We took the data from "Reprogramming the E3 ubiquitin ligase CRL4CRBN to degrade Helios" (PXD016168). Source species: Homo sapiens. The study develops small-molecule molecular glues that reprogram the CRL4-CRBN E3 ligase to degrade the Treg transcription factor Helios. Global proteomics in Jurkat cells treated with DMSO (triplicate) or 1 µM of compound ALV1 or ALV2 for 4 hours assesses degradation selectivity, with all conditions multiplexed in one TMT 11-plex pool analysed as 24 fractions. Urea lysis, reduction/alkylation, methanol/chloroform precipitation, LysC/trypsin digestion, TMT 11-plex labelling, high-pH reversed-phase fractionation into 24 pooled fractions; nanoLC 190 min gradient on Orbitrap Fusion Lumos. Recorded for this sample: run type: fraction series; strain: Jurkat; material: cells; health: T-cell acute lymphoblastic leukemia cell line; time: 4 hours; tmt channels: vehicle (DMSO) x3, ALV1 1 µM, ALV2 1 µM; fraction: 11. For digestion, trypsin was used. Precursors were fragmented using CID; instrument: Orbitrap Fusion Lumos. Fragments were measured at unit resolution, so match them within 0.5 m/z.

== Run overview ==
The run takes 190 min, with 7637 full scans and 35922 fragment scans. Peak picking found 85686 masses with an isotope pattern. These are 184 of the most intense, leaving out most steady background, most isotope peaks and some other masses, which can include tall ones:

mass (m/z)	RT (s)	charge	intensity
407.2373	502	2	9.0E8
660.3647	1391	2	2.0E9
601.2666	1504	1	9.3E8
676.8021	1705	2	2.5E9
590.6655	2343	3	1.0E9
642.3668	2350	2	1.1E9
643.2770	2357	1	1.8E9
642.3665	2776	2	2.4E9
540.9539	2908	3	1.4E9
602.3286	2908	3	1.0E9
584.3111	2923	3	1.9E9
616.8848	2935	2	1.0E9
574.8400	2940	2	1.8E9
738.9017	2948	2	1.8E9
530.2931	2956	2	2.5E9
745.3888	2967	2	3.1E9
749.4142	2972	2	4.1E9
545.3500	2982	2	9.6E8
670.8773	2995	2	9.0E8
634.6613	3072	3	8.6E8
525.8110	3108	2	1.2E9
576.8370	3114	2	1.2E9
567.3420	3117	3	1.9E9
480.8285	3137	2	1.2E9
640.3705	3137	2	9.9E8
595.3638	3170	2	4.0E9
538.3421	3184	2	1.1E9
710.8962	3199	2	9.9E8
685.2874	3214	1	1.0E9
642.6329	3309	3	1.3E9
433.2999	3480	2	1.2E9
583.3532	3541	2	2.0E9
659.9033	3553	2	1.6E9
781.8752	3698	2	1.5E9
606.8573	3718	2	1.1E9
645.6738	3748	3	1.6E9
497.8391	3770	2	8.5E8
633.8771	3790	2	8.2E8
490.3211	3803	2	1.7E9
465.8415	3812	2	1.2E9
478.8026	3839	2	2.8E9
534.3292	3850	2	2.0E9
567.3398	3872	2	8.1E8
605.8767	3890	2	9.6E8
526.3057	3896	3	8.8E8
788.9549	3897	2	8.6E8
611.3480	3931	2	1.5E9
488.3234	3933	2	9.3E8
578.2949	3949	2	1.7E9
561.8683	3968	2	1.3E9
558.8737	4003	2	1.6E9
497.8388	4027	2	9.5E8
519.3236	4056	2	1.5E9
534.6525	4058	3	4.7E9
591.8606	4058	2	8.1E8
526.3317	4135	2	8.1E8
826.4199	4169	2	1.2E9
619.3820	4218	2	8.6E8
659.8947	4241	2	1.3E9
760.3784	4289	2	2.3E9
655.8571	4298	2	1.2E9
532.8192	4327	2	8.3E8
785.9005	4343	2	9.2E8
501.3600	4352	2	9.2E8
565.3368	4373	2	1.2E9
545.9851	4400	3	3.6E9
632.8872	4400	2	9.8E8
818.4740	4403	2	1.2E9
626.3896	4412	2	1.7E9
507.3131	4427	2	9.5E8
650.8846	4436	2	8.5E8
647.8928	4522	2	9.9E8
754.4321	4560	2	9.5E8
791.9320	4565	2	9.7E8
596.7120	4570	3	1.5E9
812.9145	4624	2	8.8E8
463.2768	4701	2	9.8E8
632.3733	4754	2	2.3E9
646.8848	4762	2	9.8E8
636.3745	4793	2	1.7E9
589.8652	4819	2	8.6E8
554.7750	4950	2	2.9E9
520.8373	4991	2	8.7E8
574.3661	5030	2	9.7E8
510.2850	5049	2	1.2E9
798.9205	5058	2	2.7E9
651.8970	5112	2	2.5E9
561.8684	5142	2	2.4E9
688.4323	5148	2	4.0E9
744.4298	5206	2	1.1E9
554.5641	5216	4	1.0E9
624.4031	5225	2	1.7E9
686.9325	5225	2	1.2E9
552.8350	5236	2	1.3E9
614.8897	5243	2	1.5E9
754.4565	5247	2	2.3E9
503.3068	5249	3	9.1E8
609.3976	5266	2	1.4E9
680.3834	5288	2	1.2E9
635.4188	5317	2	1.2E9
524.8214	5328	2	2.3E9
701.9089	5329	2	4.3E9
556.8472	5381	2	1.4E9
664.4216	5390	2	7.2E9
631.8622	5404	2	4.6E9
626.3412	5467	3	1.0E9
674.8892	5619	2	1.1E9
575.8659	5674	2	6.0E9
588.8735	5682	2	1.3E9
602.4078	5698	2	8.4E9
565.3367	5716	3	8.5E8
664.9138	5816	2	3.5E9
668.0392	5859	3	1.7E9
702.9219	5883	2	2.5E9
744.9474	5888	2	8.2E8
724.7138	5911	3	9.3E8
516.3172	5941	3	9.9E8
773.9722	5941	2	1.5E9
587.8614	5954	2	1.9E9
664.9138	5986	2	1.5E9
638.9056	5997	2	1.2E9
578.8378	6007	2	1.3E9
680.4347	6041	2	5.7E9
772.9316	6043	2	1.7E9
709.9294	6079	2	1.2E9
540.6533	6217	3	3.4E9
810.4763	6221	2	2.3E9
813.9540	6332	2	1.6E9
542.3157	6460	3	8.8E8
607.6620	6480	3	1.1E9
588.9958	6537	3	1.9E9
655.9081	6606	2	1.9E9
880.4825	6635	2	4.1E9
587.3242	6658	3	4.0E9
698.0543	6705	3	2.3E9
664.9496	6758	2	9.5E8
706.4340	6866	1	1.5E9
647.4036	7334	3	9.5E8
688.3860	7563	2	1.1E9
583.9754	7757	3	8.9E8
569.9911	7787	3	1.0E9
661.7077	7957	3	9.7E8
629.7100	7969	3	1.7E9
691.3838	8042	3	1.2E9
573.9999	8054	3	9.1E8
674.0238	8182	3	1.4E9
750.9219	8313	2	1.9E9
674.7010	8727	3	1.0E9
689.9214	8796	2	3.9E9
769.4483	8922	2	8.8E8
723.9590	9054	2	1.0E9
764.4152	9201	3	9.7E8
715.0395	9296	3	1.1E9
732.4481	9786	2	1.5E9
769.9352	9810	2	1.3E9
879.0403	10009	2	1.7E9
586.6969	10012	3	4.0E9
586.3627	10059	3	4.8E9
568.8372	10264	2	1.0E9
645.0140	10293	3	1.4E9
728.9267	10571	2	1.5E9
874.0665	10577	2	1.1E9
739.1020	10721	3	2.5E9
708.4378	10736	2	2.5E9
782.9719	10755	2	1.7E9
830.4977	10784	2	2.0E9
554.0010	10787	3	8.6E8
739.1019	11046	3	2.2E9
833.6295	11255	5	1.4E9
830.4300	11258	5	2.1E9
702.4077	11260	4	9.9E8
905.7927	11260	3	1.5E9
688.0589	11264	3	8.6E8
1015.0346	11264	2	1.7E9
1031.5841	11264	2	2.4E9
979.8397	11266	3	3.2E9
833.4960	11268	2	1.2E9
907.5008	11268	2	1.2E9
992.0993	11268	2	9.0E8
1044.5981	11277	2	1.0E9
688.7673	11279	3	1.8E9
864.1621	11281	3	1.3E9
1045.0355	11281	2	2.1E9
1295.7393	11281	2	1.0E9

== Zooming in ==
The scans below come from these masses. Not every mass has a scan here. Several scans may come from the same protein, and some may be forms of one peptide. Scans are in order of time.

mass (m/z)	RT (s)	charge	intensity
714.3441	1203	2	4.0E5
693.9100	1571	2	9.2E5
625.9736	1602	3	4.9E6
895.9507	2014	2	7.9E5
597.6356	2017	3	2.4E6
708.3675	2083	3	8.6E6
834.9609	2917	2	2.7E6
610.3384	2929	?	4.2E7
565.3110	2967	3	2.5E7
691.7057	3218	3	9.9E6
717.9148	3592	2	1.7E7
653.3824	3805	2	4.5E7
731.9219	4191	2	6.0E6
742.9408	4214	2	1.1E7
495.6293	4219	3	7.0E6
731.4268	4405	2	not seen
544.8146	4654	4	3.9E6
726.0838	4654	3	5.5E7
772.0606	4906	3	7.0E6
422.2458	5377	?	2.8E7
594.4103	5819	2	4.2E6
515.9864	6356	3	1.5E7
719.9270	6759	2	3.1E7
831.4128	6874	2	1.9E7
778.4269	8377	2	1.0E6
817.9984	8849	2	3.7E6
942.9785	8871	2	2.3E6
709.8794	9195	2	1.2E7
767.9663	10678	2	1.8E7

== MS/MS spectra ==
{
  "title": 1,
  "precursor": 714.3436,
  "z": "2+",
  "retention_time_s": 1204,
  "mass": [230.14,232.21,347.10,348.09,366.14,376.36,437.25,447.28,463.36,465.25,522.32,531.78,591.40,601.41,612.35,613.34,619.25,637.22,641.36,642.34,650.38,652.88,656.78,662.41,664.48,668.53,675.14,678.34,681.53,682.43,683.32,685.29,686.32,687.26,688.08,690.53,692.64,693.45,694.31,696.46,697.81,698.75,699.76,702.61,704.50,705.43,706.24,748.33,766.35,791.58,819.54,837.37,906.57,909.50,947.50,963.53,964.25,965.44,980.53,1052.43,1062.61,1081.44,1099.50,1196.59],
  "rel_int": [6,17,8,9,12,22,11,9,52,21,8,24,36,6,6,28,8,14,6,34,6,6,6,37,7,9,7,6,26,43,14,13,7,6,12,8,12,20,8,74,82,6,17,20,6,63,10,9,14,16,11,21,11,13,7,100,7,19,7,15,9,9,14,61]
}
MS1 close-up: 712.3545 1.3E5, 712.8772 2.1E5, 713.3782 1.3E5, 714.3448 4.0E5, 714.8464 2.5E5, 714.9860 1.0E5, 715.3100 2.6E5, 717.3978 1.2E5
Proposed sequence: [TMT6plex]-VYAC[Carbamidomethyl]GEATN[Deamidated]GR (tentative)
Source protein: E3 ubiquitin-protein ligase HERC2 (HERC2, O95714), if the peptide is right
Assigned peaks:
ion	m/z
b9	1196.59
y2	232.21
y10	1099.50
b6	909.50
b8 or y10-H2O	1081.44
y3	347.10
b7	980.53

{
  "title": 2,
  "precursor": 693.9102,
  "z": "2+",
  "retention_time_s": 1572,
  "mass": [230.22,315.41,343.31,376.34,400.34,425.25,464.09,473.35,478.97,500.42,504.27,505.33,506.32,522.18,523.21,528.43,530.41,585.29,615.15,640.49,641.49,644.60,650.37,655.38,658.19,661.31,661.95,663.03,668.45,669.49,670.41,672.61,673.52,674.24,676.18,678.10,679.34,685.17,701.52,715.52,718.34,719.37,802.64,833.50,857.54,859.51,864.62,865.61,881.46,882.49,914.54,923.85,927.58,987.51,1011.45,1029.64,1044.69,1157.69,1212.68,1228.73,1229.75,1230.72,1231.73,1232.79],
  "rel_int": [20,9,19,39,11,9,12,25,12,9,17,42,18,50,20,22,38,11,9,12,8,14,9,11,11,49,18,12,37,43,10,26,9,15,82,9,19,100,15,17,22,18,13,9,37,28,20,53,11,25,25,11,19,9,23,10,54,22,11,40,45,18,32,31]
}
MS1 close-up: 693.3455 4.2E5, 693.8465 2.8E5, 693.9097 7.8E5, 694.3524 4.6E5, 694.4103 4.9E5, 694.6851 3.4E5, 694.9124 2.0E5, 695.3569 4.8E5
Proposed sequence: [TMT6plex]-LGQGSGQGPK[TMT6plex] (confident)
Source protein: EF-hand calcium-binding domain-containing protein 4B (CRACR2A, Q9BSW2)
Assigned peaks:
ion	m/z
precursor-H2O(2+)	685.17
y9	1044.69
y1	376.34
y3	530.41
b7	857.54
y7	859.51
b8	914.54
y2	473.35
b9	1011.45
b3	528.43
b1	343.31
y5	715.52
a6	701.52
y6	802.64
y4-H2O	640.49
b5-NH3	655.38
b4	585.29
b2	400.34
a1	315.41
y8	987.51
a3	500.42

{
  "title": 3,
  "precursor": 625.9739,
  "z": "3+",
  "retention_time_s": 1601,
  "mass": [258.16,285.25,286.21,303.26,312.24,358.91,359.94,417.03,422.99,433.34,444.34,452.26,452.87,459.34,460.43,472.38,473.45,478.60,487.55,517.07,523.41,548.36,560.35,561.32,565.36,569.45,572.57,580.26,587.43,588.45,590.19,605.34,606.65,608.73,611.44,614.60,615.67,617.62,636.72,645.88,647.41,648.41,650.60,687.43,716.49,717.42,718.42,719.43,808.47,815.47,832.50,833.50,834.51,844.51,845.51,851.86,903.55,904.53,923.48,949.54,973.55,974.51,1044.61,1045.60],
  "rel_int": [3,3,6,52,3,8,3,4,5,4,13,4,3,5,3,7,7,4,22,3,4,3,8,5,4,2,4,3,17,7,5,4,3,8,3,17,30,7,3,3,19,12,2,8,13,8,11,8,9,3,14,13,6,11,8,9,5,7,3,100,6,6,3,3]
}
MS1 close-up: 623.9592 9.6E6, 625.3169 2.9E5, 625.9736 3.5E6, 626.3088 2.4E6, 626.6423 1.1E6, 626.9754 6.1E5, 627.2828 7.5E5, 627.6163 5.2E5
Proposed sequence: [TMT6plex]-EIDEQEANASTFHR (confident)
Source protein: E3 ubiquitin-protein ligase HERC2 (HERC2, O95714)
Assigned peaks:
ion	m/z
b9(2+)	615.67
b6(2+)	487.55
y5	647.41
b3	587.43
y7	832.50
b4	716.49
a2	444.34
y6	718.42
b5	844.51
b13(2+)	851.86
y4	560.35
b3 iso1	588.45
b2	472.38
b6	973.55
y8	903.55
y3	459.34
y8(2+)	452.26
b7	1044.61
y2	312.24

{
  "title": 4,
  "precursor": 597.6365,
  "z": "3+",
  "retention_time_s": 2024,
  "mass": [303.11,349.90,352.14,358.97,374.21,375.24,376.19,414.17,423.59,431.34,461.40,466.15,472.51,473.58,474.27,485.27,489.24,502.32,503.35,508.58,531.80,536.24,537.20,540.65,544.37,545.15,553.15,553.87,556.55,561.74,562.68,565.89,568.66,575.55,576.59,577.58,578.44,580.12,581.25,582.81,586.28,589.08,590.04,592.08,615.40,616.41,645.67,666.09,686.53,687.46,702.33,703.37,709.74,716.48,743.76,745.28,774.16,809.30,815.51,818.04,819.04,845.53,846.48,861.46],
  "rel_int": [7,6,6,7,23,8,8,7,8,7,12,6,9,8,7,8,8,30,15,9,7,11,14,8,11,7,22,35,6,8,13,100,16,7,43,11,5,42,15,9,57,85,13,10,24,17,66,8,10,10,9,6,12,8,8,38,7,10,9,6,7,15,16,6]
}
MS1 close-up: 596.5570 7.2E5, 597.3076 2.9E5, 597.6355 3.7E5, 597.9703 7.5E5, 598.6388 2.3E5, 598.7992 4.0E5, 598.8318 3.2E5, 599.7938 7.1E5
Proposed sequence: [TMT6plex]-EQQTEMEAIQAQR (confident)
Source protein: Centrosome-associated protein CEP250 (CEP250, Q9BV73)
Assigned peaks:
ion	m/z
y10(2+) or b8(2+)	589.08
b9(2+)	645.67
b11(2+)	745.28
y4	502.32
y5 or b3	615.40
y3	374.21
b5	845.53
b7-H2O(2+)	544.37
y6	686.53
y7	815.51
y4-NH3	485.27
b4	716.48
y3 iso1	375.24

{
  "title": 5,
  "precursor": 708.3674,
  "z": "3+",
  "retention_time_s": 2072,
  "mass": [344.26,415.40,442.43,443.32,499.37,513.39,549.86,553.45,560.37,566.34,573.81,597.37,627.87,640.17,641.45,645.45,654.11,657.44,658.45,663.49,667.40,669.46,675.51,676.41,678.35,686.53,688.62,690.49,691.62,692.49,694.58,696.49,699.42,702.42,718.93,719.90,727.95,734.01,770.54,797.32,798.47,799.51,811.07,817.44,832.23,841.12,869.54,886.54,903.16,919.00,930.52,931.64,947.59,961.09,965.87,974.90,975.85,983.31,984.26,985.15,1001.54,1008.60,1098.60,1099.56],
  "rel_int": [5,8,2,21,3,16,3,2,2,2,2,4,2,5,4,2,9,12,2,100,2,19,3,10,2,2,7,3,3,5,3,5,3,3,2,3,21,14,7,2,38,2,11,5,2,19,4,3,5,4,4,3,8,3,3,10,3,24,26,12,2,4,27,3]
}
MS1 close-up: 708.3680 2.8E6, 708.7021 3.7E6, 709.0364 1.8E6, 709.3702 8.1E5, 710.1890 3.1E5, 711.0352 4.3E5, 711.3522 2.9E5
Proposed sequence: [TMT6plex]-GGVPEEARPALC[Carbamidomethyl]PGPSGSR (confident)
Source protein: DDB1- and CUL4-associated factor 15 (DCAF15, Q66K64)
Assigned peaks:
ion	m/z
y13(2+)	663.49
b6	798.47
y11	1098.60
y14(2+)	727.95
b3	443.32
y16(2+)	841.12
b5	669.46
b8(2+)	513.39
b12(2+)	734.01
y7	657.44
b14(2+)	811.07
b18(2+)	974.90
b11(2+)	654.11
a3	415.40
b2	344.26
y8	817.44
b16(2+)	903.16
b8-NH3	1008.60
a5	641.45
b10(2+)	597.37
y18(2+)	919.00
b7	869.54
y9	930.52
y11 iso1	1099.56
y11(2+)	549.86
b6 iso1	799.51
y6	560.37
y10	1001.54
y7 iso1	658.45

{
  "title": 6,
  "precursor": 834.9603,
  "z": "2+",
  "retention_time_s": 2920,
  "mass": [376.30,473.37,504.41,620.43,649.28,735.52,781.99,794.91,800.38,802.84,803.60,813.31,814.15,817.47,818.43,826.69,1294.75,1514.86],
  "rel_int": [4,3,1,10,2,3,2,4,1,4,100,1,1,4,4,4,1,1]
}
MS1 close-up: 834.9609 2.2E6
Proposed sequence: [TMT6plex]-GNTM[Oxidation]QQFLQK[TMT6plex] (fairly confident)
Source protein: Protein FAM50A (FAM50A, Q14320)
Assigned peaks:
ion	m/z
y1	376.30
b4	649.28
y2	504.41

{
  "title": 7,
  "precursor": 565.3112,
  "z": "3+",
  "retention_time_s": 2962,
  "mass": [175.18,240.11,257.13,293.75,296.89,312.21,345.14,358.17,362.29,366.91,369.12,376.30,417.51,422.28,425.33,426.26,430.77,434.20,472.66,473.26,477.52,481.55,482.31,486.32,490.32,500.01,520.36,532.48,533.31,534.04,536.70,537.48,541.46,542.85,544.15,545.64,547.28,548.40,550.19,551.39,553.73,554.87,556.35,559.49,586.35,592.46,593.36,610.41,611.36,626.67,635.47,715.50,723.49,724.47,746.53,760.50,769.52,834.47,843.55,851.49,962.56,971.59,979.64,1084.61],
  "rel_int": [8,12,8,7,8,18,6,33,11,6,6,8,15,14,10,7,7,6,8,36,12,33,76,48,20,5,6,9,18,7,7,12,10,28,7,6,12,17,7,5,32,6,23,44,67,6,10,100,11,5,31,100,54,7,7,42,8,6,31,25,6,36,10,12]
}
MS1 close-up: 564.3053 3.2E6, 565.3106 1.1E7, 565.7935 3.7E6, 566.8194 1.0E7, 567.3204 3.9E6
Proposed sequence: [TMT6plex]-DQLEQQLQGLHR (confident)
Source protein: Centrosome-associated protein CEP250 (CEP250, Q9BV73)
Assigned peaks:
ion	m/z
b4	715.50
y5	610.41
y4	482.31
b3	586.35
y6	723.49
b6(2+)	486.32
precursor-H2O(3+)	559.49
b11(2+)	760.50
b2	473.26
b6	971.59
b9(2+)	635.47
b5	843.55
b7(2+)	542.85
y7	851.49
y8(2+)	490.32
y2	312.21
b5(2+)	422.28
b7	1084.61
b6-H2O(2+)	477.52
y6(2+)	362.29
y5-NH3	593.36
y3	425.33
y8	979.64
y1	175.18
y6 iso1	724.47
y5-H2O	592.46
y8-NH3	962.56
b1	345.14
y7-NH3	834.47

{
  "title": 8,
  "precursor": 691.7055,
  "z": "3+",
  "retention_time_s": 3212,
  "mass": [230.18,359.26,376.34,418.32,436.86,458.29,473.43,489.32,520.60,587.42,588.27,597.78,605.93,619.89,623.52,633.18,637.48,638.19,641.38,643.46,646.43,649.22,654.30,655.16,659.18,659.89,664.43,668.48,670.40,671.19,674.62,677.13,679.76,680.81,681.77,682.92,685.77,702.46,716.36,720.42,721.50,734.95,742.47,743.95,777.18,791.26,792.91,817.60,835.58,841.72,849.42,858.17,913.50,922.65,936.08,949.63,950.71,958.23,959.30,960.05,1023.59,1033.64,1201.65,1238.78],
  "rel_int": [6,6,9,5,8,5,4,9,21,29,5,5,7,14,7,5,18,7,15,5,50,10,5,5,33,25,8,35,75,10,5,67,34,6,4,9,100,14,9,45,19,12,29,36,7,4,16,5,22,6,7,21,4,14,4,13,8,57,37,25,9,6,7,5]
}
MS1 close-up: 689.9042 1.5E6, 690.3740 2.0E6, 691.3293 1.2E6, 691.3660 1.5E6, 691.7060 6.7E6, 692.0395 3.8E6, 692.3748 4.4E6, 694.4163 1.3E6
Proposed sequence: [TMT6plex]-EVEERPAPTPW[Dioxidation]GSK[TMT6plex] (fairly confident)
Source protein: Actin-related protein 2/3 complex subunit 1B (ARPC1B, O15143)
Assigned peaks:
ion	m/z
precursor-H2O(3+)	685.77
y11(2+)	743.95
b10(2+)	668.48
y10(2+)	679.76
b3	587.42
y5	835.58
y3	520.60
y13(2+)	858.17
b9(2+)	619.89
y11-H2O(2+)	734.95
y1	376.34
b7-NH3	1023.59
b4	716.36
b5(2+)	436.86
y9	1201.65
y7	1033.64
y5(2+)	418.32
b3 iso1	588.27
b2	458.29
y5-H2O	817.60
b9	1238.78

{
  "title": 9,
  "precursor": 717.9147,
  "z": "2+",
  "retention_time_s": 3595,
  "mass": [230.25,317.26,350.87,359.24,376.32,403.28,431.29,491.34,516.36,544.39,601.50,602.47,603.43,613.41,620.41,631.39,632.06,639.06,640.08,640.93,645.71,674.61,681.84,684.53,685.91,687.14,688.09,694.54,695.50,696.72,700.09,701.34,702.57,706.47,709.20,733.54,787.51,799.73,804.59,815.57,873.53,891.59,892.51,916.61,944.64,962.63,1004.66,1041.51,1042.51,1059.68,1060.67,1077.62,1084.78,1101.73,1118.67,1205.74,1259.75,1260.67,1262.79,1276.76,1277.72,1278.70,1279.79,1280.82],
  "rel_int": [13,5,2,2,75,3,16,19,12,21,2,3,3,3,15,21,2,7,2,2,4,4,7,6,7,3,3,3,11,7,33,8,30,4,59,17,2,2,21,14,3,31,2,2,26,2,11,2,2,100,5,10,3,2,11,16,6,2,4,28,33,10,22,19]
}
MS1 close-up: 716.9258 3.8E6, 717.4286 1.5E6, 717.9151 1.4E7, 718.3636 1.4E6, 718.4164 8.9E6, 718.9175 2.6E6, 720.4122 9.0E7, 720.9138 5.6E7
Proposed sequence: [TMT6plex]-SNLSALEDK[TMT6plex] (confident)
Source protein: Transport and Golgi organization protein 6 homolog (TANGO6, Q9C0B7)
Assigned peaks:
ion	m/z
b8	1059.68
y1	376.32
precursor-H2O(2+)	709.20
y6	891.59
b5	702.57
b7	944.64
y5	804.59
b3	544.39
b4	631.39
y2	491.34
y4	733.54
b2	431.29
y3	620.41
b6	815.57
a3	516.36
y7	1004.66
y8	1118.67
b5-H2O	684.53
b8 iso1	1060.67
b1	317.26
y6-H2O	873.53
y3-H2O	602.47
b4-H2O	613.41
a2	403.28
b8-H2O	1041.51
y6 iso1	892.51
a7	916.61
y8-NH3	1101.73
y1-NH3	359.24

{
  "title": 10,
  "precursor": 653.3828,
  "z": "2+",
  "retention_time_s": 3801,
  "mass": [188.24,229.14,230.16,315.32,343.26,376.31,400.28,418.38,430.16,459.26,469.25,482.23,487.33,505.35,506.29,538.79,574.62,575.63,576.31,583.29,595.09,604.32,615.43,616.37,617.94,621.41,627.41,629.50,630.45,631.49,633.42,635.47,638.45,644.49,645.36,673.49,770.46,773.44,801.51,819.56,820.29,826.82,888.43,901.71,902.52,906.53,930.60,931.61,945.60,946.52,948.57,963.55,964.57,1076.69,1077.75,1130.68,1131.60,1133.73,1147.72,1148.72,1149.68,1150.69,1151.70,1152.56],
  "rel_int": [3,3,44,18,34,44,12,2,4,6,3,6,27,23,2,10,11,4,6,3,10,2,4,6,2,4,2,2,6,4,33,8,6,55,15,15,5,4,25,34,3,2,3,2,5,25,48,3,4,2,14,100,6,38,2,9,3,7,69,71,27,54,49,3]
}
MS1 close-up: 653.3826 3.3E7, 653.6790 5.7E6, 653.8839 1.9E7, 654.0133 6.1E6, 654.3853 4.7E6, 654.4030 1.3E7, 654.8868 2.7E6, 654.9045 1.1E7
Proposed sequence: [TMT6plex]-LGSWQEK[TMT6plex] (confident)
Source protein: Rho GTPase-activating protein 27 (ARHGAP27, Q6ZUM4)
Assigned peaks:
ion	m/z
y6	963.55
precursor-H2O(2+)	644.49
b6	930.60
y1	376.31
y4	819.56
b1	343.26
y3	633.42
b3	487.33
b5	801.51
y5	906.53
y2	505.35
a1	315.32
b4	673.49
b2	400.28
y6(2+)	482.23
y3-NH3	616.37
y6 iso1	964.57
a3	459.26
a6	902.52
a5	773.44
y3-H2O	615.43
y6-H2O	945.60
y5-H2O	888.43
b6 iso1	931.61
b3-H2O	469.25
y2 iso1	506.29

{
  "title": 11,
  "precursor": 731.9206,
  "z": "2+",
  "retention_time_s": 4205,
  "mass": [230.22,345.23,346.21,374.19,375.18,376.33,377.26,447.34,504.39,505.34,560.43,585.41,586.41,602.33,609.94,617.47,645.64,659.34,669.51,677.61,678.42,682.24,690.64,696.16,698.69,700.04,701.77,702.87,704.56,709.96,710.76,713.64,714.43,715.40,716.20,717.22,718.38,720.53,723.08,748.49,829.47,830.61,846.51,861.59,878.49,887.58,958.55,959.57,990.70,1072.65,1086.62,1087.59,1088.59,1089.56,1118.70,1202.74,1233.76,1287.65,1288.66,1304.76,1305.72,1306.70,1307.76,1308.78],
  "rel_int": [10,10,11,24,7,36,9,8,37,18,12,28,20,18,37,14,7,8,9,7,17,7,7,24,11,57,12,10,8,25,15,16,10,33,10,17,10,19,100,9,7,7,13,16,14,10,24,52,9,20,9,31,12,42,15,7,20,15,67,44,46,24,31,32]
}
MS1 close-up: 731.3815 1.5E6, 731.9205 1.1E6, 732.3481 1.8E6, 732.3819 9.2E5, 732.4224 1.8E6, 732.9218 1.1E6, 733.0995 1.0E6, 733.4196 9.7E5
Proposed sequence: [TMT6plex]-DQELMLQK[TMT6plex] (confident)
Source protein: Centrosome-associated protein CEP250 (CEP250, Q9BV73)
Assigned peaks:
ion	m/z
precursor-H2O(2+)	723.08
b6	959.57
y2	504.39
y1	376.33
b4	715.40
b7	1087.59
b3-NH3	585.41
b3	602.33
y5	861.59
y7	1118.70
y3	617.47
b5	846.51
b7 iso1	1088.59
b1	345.23
b4 iso1	716.20
y1 iso1	377.26
y4	748.49
y6	990.70
b5-NH3	829.47

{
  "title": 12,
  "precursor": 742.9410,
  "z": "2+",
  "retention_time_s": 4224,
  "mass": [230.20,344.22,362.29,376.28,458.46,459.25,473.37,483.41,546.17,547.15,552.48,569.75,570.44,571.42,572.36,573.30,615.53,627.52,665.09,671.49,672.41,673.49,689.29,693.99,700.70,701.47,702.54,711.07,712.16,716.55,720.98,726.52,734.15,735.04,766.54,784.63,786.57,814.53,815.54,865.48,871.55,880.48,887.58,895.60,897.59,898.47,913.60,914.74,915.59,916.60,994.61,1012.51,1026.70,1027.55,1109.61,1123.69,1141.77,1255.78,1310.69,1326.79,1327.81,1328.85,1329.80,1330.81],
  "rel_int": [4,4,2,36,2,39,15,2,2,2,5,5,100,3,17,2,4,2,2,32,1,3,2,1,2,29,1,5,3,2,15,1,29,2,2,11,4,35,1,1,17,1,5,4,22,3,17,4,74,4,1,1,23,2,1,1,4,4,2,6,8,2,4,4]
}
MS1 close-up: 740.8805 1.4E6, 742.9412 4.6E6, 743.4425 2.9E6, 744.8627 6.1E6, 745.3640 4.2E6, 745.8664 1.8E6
Proposed sequence: [TMT6plex]-NDIELTPPK[TMT6plex] (confident)
Source protein: Lethal(3)malignant brain tumor-like protein 2 (L3MBTL2, Q969R5)
Assigned peaks:
ion	m/z
y3	570.44
b6	915.59
b2	459.25
y1	376.28
b5	814.53
y4	671.49
precursor-H2O(2+)	734.15
b4	701.47
y7	1026.70
b6-H2O	897.59
b3	572.36
y6	913.60
y2	473.37
y5	784.63
y3-H2O	552.48
a6	887.58
y6 iso1	914.74
b6 iso1	916.60
b1	344.22
y6-H2O	895.60
y8	1141.77
a5	786.57
a4	673.49
y7 iso1	1027.55
b3 iso1	573.30
b5 iso1	815.54
y4 iso1	672.41
b7-H2O	994.61
b4 iso1	702.54

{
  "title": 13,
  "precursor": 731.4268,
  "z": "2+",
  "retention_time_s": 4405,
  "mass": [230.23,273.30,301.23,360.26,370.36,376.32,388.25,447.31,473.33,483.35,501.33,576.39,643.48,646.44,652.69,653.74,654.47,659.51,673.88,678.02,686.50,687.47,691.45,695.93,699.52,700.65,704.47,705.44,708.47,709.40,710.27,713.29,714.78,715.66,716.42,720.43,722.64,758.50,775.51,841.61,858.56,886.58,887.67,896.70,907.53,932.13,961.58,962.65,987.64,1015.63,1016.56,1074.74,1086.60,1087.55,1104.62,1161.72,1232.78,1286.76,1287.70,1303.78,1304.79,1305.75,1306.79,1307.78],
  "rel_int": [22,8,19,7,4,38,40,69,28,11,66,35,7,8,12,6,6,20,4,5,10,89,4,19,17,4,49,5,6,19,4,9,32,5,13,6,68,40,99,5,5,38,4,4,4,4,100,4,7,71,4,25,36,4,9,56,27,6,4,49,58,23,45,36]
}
Proposed sequence: [TMT6plex]-ASLWAQEAK[TMT6plex] (confident)
Source protein: Centrosome-associated protein CEP250 (CEP250, Q9BV73)
Assigned peaks:
ion	m/z
y6	961.58
y5	775.51
b4	687.47
b7	1015.63
y2	447.31
precursor-H2O(2+)	722.64
b3	501.33
y8	1161.72
y4	704.47
b2	388.25
b5	758.50
y1	376.32
b6	886.58
b8	1086.60
y3	576.39
a3	473.33
y7	1074.74
a4	659.51
b1	301.23
b3-H2O	483.35
y4-H2O	686.50
a1	273.30
a7	987.64
a2	360.26
a6	858.56
y4 iso1	705.44
b8 iso1	1087.55
b6 iso1	887.67
b2-H2O	370.36
b7 iso1	1016.56
y6 iso1	962.65

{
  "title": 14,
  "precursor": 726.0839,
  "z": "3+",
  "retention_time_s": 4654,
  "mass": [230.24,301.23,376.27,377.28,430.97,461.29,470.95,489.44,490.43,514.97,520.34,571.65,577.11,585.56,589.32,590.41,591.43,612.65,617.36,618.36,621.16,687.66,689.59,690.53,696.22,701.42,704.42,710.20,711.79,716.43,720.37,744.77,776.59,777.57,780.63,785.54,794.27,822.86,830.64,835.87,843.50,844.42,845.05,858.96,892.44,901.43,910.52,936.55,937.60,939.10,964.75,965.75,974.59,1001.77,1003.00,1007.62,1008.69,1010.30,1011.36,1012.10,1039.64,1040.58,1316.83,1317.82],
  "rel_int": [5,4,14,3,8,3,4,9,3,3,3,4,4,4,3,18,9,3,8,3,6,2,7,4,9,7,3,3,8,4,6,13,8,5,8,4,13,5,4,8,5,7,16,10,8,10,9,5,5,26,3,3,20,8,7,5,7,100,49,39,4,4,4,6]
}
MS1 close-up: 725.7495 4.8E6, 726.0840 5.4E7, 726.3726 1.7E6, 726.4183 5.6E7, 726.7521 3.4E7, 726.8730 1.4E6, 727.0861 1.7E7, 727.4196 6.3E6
Proposed sequence: [TMT6plex]-AC[Carbamidomethyl]GVSRPVIAC[Carbamidomethyl]SVTIK[TMT6plex] (confident)
Source protein: NHP2-like protein 1 (SNU13, P55769)
Assigned peaks:
ion	m/z
y3	590.41
y1	376.27
b12(2+)	744.77
b13(2+)	794.27
y14(2+)	858.96
b15(2+)	901.43
y2	489.44
y3 iso1	591.43
b14-H2O(2+) or b14-NH3(2+)	835.87
b6(2+)	430.97
y12(2+)	780.63
b4	617.36
y5	776.59
y4	689.59
b14(2+)	844.42
b6-NH3	843.50
y6	936.55
y7	1007.62
y5 iso1	777.57
b9(2+)	585.56
y10	1316.83
y4 iso1	690.53
b1	301.23
y2 iso1	490.43
y1 iso1	377.28
a4	589.32
b4 iso1	618.36
b5	704.42
b2	461.29

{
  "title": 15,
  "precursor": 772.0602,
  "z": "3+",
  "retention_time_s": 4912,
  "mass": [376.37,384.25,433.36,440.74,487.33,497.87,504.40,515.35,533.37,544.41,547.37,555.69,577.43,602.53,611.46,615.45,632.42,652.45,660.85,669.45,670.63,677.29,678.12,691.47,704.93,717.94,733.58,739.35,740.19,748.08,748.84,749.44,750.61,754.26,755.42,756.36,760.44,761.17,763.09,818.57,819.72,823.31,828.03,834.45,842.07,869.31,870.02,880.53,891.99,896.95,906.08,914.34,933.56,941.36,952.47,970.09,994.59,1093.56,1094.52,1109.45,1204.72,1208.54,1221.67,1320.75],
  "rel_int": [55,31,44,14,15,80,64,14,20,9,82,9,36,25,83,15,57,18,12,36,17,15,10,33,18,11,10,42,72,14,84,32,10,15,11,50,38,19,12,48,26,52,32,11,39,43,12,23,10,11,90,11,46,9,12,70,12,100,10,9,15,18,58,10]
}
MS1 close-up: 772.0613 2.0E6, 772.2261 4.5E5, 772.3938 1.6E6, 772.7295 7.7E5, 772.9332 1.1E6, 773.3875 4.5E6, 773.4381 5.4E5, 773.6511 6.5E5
Proposed sequence: [TMT6plex]-DGLHDLNVQC[Carbamidomethyl]DWQQK[TMT6plex] (confident)
Source protein: E3 ubiquitin-protein ligase HERC2 (HERC2, O95714)
Assigned peaks:
ion	m/z
y6	1093.56
b13(2+)	906.08
b11(2+)	748.84
y7(2+) or b9(2+)	611.46
b8(2+)	547.37
b7(2+)	497.87
b14(2+)	970.09
y2	504.40
y7 or b9	1221.67
y3	632.42
y1	376.37
y4	818.57
y5	933.56
b12(2+)	842.07
b10(2+)	691.47
b5(2+) or b2-H2O	384.25
y4 iso1	819.72
b9-H2O(2+) or y7-H2O(2+)	602.53
b6	880.53
b4	652.45
y3-NH3	615.45
a3 or y2-NH3	487.33
b6(2+)	440.74
b3	515.35
y8(2+)	660.85
b7	994.59
y9(2+)	717.94
b13-H2O(2+)	896.95
y8	1320.75
y6 iso1	1094.52

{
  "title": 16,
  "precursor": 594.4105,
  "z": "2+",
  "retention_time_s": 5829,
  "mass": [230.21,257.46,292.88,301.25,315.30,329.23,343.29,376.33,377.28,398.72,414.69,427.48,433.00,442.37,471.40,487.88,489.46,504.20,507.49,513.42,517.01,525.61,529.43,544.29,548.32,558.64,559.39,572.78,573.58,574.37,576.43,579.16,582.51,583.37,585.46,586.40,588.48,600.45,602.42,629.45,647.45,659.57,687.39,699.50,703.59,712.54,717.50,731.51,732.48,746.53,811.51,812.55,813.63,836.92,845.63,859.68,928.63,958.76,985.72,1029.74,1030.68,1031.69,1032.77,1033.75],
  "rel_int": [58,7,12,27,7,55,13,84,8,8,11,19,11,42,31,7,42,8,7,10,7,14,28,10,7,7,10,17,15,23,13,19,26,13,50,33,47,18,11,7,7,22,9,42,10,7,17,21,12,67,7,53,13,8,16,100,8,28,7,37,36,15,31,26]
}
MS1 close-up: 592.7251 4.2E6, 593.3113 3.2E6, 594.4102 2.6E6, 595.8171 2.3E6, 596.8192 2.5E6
Proposed sequence: [TMT6plex]-VLSAVLK[TMT6plex] (tentative); or [TMT6plex]-VISAVIK[TMT6plex] (tentative)
Source protein: Transport and Golgi organization protein 6 homolog (TANGO6, Q9C0B7) (or a close relative)
Assigned peaks (first sequence):
ion	m/z
y6	859.68
y1	376.33
y5	746.53
b1	329.23
b6	812.55
precursor-H2O(2+)	585.46
y3	588.48
y2	489.46
b5	699.50
b2	442.37
y2-H2O	471.40
b3	529.43
a1	301.25
b4-H2O	582.51
y4	659.57
b4	600.45
b6 iso1	813.63
y1 iso1	377.28

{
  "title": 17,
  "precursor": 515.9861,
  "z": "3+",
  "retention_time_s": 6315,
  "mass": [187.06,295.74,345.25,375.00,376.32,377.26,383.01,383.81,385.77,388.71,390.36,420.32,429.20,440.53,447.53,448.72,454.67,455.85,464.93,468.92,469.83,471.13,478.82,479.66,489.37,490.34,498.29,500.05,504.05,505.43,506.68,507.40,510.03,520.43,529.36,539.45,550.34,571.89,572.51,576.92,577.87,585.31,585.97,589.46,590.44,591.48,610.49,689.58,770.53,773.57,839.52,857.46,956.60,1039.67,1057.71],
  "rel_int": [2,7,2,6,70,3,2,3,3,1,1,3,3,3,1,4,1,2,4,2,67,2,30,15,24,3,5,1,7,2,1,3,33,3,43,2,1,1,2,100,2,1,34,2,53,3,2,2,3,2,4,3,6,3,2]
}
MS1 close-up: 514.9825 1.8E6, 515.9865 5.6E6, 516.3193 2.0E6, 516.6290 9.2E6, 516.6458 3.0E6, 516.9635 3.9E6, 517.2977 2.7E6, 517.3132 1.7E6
Compared with scan 14, the neutral mass is about 630.29 Da lighter. The peaks in common include scan 14's y1, y2 and y3. Shifted by that mass, divided by the ion's charge: that scan's b12(2+) to 429.20 (b6(2+) here), b13(2+) to 478.82 (b7(2+) here), b14(2+) to 529.36 (b8(2+) here), b15(2+) to 585.97 (b9(2+) here).
Proposed sequence: [TMT6plex]-PVIAC[Carbamidomethyl]SVTIK[TMT6plex] (confident)
Source protein: NHP2-like protein 1 (SNU13, P55769)
Assigned peaks:
ion	m/z
b9-H2O(2+)	576.92
y1	376.32
b7-H2O(2+)	469.83
y3	590.44
b8(2+)	529.36
b9(2+)	585.97
precursor-H2O(3+)	510.03
b7(2+)	478.82
y2	489.37
y3(2+)	295.74
b7	956.60
b6-H2O	839.52
b6	857.46
b8-H2O	1039.67
b6(2+)	429.20
b5	770.53
y1 iso1	377.26
b8-H2O(2+)	520.43
b6-H2O(2+)	420.32
b5(2+)	385.77
y3 iso1	591.48
y2 iso1	490.34
b3	539.45

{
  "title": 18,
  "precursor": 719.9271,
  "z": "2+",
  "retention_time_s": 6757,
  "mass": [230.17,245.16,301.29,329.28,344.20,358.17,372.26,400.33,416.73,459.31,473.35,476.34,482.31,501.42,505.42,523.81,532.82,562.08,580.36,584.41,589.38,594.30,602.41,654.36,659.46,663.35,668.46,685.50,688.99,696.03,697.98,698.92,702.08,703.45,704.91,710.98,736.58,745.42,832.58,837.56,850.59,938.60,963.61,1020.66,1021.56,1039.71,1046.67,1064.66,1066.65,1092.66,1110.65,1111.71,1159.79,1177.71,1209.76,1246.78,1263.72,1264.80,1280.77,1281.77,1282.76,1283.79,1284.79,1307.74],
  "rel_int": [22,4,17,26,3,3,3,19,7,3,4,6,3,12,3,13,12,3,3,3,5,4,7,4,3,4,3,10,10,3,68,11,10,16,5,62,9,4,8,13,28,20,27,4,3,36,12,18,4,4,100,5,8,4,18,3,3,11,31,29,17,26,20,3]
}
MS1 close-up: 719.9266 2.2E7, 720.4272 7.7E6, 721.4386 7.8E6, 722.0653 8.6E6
Proposed sequence: [TMT6plex]-VATTTFITLSR (confident)
Source protein: Transport and Golgi organization protein 6 homolog (TANGO6, Q9C0B7)
Assigned peaks:
ion	m/z
y10	1110.65
precursor-H2O(2+)	710.98
y9	1039.71
b6	850.59
b7	963.61
b1	329.28
y8	938.60
b2	400.33
b8	1064.66
a1	301.29
b5	703.45
y7	837.56
b3	501.42
b8-H2O	1046.67
b10	1264.80
b5-H2O	685.50
y6	736.58
b6-H2O	832.58
b9-H2O	1159.79
b4	602.41
y4	476.34
y5	589.38
y10 iso1	1111.71
y10-H2O	1092.66
a3	473.35
y2-NH3	245.16
b9	1177.71
y4-NH3	459.31
y3-NH3	358.17
b4-H2O	584.41
b10-H2O	1246.78
a2	372.26

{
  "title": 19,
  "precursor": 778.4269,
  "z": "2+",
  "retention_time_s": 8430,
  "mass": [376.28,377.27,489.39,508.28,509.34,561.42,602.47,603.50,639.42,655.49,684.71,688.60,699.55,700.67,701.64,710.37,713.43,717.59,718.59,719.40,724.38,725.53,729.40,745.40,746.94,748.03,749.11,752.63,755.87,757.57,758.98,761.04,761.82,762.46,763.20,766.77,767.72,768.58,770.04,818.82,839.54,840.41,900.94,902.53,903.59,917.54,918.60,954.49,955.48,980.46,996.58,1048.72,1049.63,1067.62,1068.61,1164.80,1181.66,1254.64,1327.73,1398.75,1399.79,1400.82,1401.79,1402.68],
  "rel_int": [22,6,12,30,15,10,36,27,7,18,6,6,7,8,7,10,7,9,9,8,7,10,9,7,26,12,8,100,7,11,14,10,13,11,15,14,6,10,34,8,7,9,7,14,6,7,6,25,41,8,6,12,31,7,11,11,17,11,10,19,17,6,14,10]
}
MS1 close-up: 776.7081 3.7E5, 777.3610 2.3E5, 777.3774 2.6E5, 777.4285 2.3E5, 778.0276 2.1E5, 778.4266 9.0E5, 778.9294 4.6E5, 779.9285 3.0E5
Proposed sequence: [TMT6plex]-YDMAEDLLK[TMT6plex] (confident)
Source protein: Tetratricopeptide repeat protein 21B (TTC21B, Q7Z4L5)
Assigned peaks:
ion	m/z
y3	602.47
b7-H2O	1049.63
b2	508.28
b6	954.49
y1	376.28
y2	489.39
y7	1048.72
b4	710.37
y4	717.59
b5	839.54
b3	639.42
b7	1067.62
y4-H2O	699.55
y6	917.54
y1 iso1	377.27

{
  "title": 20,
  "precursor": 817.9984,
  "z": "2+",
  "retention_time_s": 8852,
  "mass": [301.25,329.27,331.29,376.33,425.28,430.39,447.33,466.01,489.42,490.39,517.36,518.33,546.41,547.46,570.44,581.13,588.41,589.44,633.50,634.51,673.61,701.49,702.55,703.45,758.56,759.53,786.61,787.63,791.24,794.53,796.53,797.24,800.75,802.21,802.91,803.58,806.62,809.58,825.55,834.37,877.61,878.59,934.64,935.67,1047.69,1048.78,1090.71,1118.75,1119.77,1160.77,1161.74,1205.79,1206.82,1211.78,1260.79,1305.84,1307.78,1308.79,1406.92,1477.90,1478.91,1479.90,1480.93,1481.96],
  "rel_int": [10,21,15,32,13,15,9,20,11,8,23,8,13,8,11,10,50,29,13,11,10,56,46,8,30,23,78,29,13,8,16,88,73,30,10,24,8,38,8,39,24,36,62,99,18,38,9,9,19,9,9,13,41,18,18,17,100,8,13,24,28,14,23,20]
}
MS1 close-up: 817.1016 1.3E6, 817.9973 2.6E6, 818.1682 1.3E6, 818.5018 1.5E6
Proposed sequence: [TMT6plex]-TVSAIGPFSGLK[TMT6plex] (confident)
Source protein: KRR1 small subunit processome component homolog (KRR1, Q13601)
Assigned peaks:
ion	m/z
y7	934.64
b5	701.49
b4	588.41
y1	376.33
b6	758.56
y6	877.61
b3	517.36
y8	1047.69
b2	430.39
b1	331.29
y10	1205.79
y4	633.50
y3	546.41
y2 or a3	489.42
b4-H2O	570.44
y9	1118.75
b3 iso1	518.33

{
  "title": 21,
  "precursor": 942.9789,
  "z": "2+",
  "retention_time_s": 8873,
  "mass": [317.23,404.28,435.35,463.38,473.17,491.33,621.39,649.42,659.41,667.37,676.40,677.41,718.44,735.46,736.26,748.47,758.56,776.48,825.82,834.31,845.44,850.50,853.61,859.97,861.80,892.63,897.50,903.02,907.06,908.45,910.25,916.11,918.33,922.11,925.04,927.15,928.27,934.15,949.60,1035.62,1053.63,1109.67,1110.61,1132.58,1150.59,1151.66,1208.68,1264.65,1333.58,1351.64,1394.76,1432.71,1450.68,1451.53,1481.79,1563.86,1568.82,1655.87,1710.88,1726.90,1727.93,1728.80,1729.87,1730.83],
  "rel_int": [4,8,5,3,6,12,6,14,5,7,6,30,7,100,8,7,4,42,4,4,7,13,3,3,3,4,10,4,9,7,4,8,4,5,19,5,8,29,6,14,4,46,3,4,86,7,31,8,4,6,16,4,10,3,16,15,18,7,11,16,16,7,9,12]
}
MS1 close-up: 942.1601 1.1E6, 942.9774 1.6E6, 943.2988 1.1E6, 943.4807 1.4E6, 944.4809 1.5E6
Proposed sequence: [TMT6plex]-SSSWVC[Carbamidomethyl]VDNSVIFR (confident)
Source protein: Tectonic-3 (TCTN3, Q6NUS6)
Assigned peaks:
ion	m/z
y6	735.46
b8	1150.59
y9	1109.67
b5	776.48
y10	1208.68
b4	677.41
precursor-H2O(2+)	934.15
y13	1568.82
y11	1394.76
y12	1481.79
b12	1563.86
b7	1035.62
a4	649.42
y7	850.50
b3	491.33
b13	1710.88
b11	1450.68
b9	1264.65
b2	404.28
a5	748.47
b8 iso1	1151.66
a6	908.45
y6-NH3	718.44
b10	1351.64
y5	621.39
b3-H2O	473.17
y8	949.60
b4-H2O	659.41
y3	435.35
b11-H2O	1432.71
b1	317.23
b8-H2O	1132.58
b5-H2O	758.56
b10-H2O	1333.58
a3	463.38
y9 iso1	1110.61
b11 iso1	1451.53

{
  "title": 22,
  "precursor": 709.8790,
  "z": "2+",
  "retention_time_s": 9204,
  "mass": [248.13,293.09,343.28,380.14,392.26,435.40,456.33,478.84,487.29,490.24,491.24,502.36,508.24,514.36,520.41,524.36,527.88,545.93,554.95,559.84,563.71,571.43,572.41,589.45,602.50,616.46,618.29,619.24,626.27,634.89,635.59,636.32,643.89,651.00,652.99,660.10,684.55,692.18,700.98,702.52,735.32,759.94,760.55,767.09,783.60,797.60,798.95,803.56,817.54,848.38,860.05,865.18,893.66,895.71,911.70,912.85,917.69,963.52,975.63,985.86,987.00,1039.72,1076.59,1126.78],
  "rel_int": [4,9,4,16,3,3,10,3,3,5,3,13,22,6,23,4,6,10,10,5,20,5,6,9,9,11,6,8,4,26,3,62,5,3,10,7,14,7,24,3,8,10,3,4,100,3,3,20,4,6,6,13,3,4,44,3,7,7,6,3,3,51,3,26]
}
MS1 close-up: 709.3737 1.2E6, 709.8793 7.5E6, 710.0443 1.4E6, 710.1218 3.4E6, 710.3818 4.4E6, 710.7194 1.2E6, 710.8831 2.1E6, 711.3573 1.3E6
Proposed sequence: [TMT6plex]-LLDLVQQSC[Carbamidomethyl]N (confident)
Source protein: NHP2-like protein 1 (SNU13, P55769)
Assigned peaks:
ion	m/z
b5	783.60
y5	636.32
b7	1039.72
b6	911.70
b8	1126.78
precursor-H2O(2+)	700.98
y4	508.24
y3	380.14
b4	684.55
b2	456.33
y2	293.09
y6	735.32
y5-NH3	619.24
y8	963.52
y5-H2O	618.29
y7	848.38
b3	571.43
y4-H2O	490.24
b1	343.28
y9	1076.59
b6-H2O	893.66
b6 iso1	912.85

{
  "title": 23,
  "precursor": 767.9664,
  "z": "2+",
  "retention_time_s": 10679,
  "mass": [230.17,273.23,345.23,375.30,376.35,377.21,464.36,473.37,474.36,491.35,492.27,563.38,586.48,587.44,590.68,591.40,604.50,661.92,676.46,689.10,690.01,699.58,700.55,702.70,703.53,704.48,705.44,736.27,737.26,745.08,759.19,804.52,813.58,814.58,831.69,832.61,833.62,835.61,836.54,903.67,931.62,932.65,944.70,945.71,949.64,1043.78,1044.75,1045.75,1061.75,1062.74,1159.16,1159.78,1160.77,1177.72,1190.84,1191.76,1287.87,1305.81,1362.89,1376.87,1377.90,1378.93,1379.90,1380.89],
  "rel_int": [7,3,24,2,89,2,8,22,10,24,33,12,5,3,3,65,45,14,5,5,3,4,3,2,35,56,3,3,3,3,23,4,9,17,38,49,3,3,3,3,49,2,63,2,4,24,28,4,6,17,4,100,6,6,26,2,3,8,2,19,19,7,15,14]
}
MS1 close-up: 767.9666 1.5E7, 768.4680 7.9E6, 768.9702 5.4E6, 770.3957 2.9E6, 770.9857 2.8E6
Proposed sequence: [TMT6plex]-DFVIQVLDK[TMT6plex] (confident)
Source protein: E3 ubiquitin-protein ligase HERC2 (HERC2, O95714)
Assigned peaks:
ion	m/z
b8	1159.78
y1	376.35
b3	591.40
y6	944.70
b4	704.48
b5	832.61
b6	931.62
y3	604.50
y5	831.69
y4	703.53
b2	492.27
b7	1044.75
y8	1190.84
b1	345.23
y7	1043.78
y2	491.35
precursor-H2O(2+)	759.19
b5-H2O or y5-NH3	814.58
a3	563.38
y5-H2O	813.58
a2	464.36
b8 iso1	1160.77
y3-H2O	586.48
a4	676.46
a5	804.52
b7 iso1	1045.75
b4 iso1	705.44
b5 iso1	833.62
a6	903.67
y6 iso1	945.71
b6 iso1	932.65
y8 iso1	1191.76
y1 iso1	377.21

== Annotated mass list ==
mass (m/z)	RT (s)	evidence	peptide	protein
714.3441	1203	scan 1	[TMT6plex]-VYAC[Carbamidomethyl]GEATN[Deamidated]GR (uncertain)	HERC2, if the peptide is right
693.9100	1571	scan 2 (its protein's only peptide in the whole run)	[TMT6plex]-LGQGSGQGPK[TMT6plex]	CRACR2A (rests on one peptide)
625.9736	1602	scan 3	[TMT6plex]-EIDEQEANASTFHR	HERC2
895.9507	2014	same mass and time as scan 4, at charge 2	[TMT6plex]-EQQTEMEAIQAQR	CEP250
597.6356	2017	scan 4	[TMT6plex]-EQQTEMEAIQAQR	CEP250
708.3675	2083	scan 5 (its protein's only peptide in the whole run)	[TMT6plex]-GGVPEEARPALC[Carbamidomethyl]PGPSGSR	DCAF15 (rests on one peptide)
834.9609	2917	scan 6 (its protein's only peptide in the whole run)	[TMT6plex]-GNTM[Oxidation]QQFLQK[TMT6plex]	FAM50A (rests on one peptide)
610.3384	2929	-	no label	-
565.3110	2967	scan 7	[TMT6plex]-DQLEQQLQGLHR	CEP250
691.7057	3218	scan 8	[TMT6plex]-EVEERPAPTPW[Dioxidation]GSK[TMT6plex]	ARPC1B
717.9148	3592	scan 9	[TMT6plex]-SNLSALEDK[TMT6plex]	TANGO6
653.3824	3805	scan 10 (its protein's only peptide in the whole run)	[TMT6plex]-LGSWQEK[TMT6plex]	ARHGAP27 (rests on one peptide)
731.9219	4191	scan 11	[TMT6plex]-DQELMLQK[TMT6plex]	CEP250
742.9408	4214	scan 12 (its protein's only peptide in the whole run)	[TMT6plex]-NDIELTPPK[TMT6plex]	L3MBTL2 (rests on one peptide)
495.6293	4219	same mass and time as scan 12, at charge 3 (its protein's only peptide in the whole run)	[TMT6plex]-NDIELTPPK[TMT6plex]	L3MBTL2 (rests on one peptide)
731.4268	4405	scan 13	[TMT6plex]-ASLWAQEAK[TMT6plex]	CEP250
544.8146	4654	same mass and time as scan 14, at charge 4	[TMT6plex]-AC[Carbamidomethyl]GVSRPVIAC[Carbamidomethyl]SVTIK[TMT6plex]	SNU13
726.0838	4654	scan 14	[TMT6plex]-AC[Carbamidomethyl]GVSRPVIAC[Carbamidomethyl]SVTIK[TMT6plex]	SNU13
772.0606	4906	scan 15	[TMT6plex]-DGLHDLNVQC[Carbamidomethyl]DWQQK[TMT6plex]	HERC2
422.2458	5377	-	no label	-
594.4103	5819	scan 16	[TMT6plex]-VLSAVLK[TMT6plex] (I or L uncertain)	TANGO6 (or a close relative)
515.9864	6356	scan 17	[TMT6plex]-PVIAC[Carbamidomethyl]SVTIK[TMT6plex]	SNU13
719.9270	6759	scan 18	[TMT6plex]-VATTTFITLSR	TANGO6
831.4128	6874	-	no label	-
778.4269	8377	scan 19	[TMT6plex]-YDMAEDLLK[TMT6plex]	TTC21B
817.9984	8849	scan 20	[TMT6plex]-TVSAIGPFSGLK[TMT6plex]	KRR1
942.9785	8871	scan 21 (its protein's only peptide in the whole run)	[TMT6plex]-SSSWVC[Carbamidomethyl]VDNSVIFR	TCTN3 (rests on one peptide)
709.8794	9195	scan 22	[TMT6plex]-LLDLVQQSC[Carbamidomethyl]N	SNU13
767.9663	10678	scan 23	[TMT6plex]-DFVIQVLDK[TMT6plex]	HERC2

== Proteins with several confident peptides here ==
- Scans 3, 15 and 23: 3 peptides of E3 ubiquitin-protein ligase HERC2 (HERC2, O95714). These scans cover residues 970-983, 2600-2614 and 4740-4748 of its 4834 residues. Scan 1 may belong here too.
- Scans 4, 7, 11 and 13: 4 peptides of Centrosome-associated protein CEP250 (CEP250, Q9BV73). These scans cover residues 893-905, 1140-1148, 1657-1664 and 1753-1764 of its 2442 residues.
- Scans 9, 16 and 18: 3 peptides of Transport and Golgi organization protein 6 homolog (TANGO6, Q9C0B7). These scans cover residues 52-60, 396-406 and 1037-1043 of its 1094 residues. 1 of the peptides could also come from a close relative.
- Scans 14, 17 and 22: 3 peptides of NHP2-like protein 1 (SNU13, P55769). These scans cover residues 22-31 and 92-107 of its 128 residues.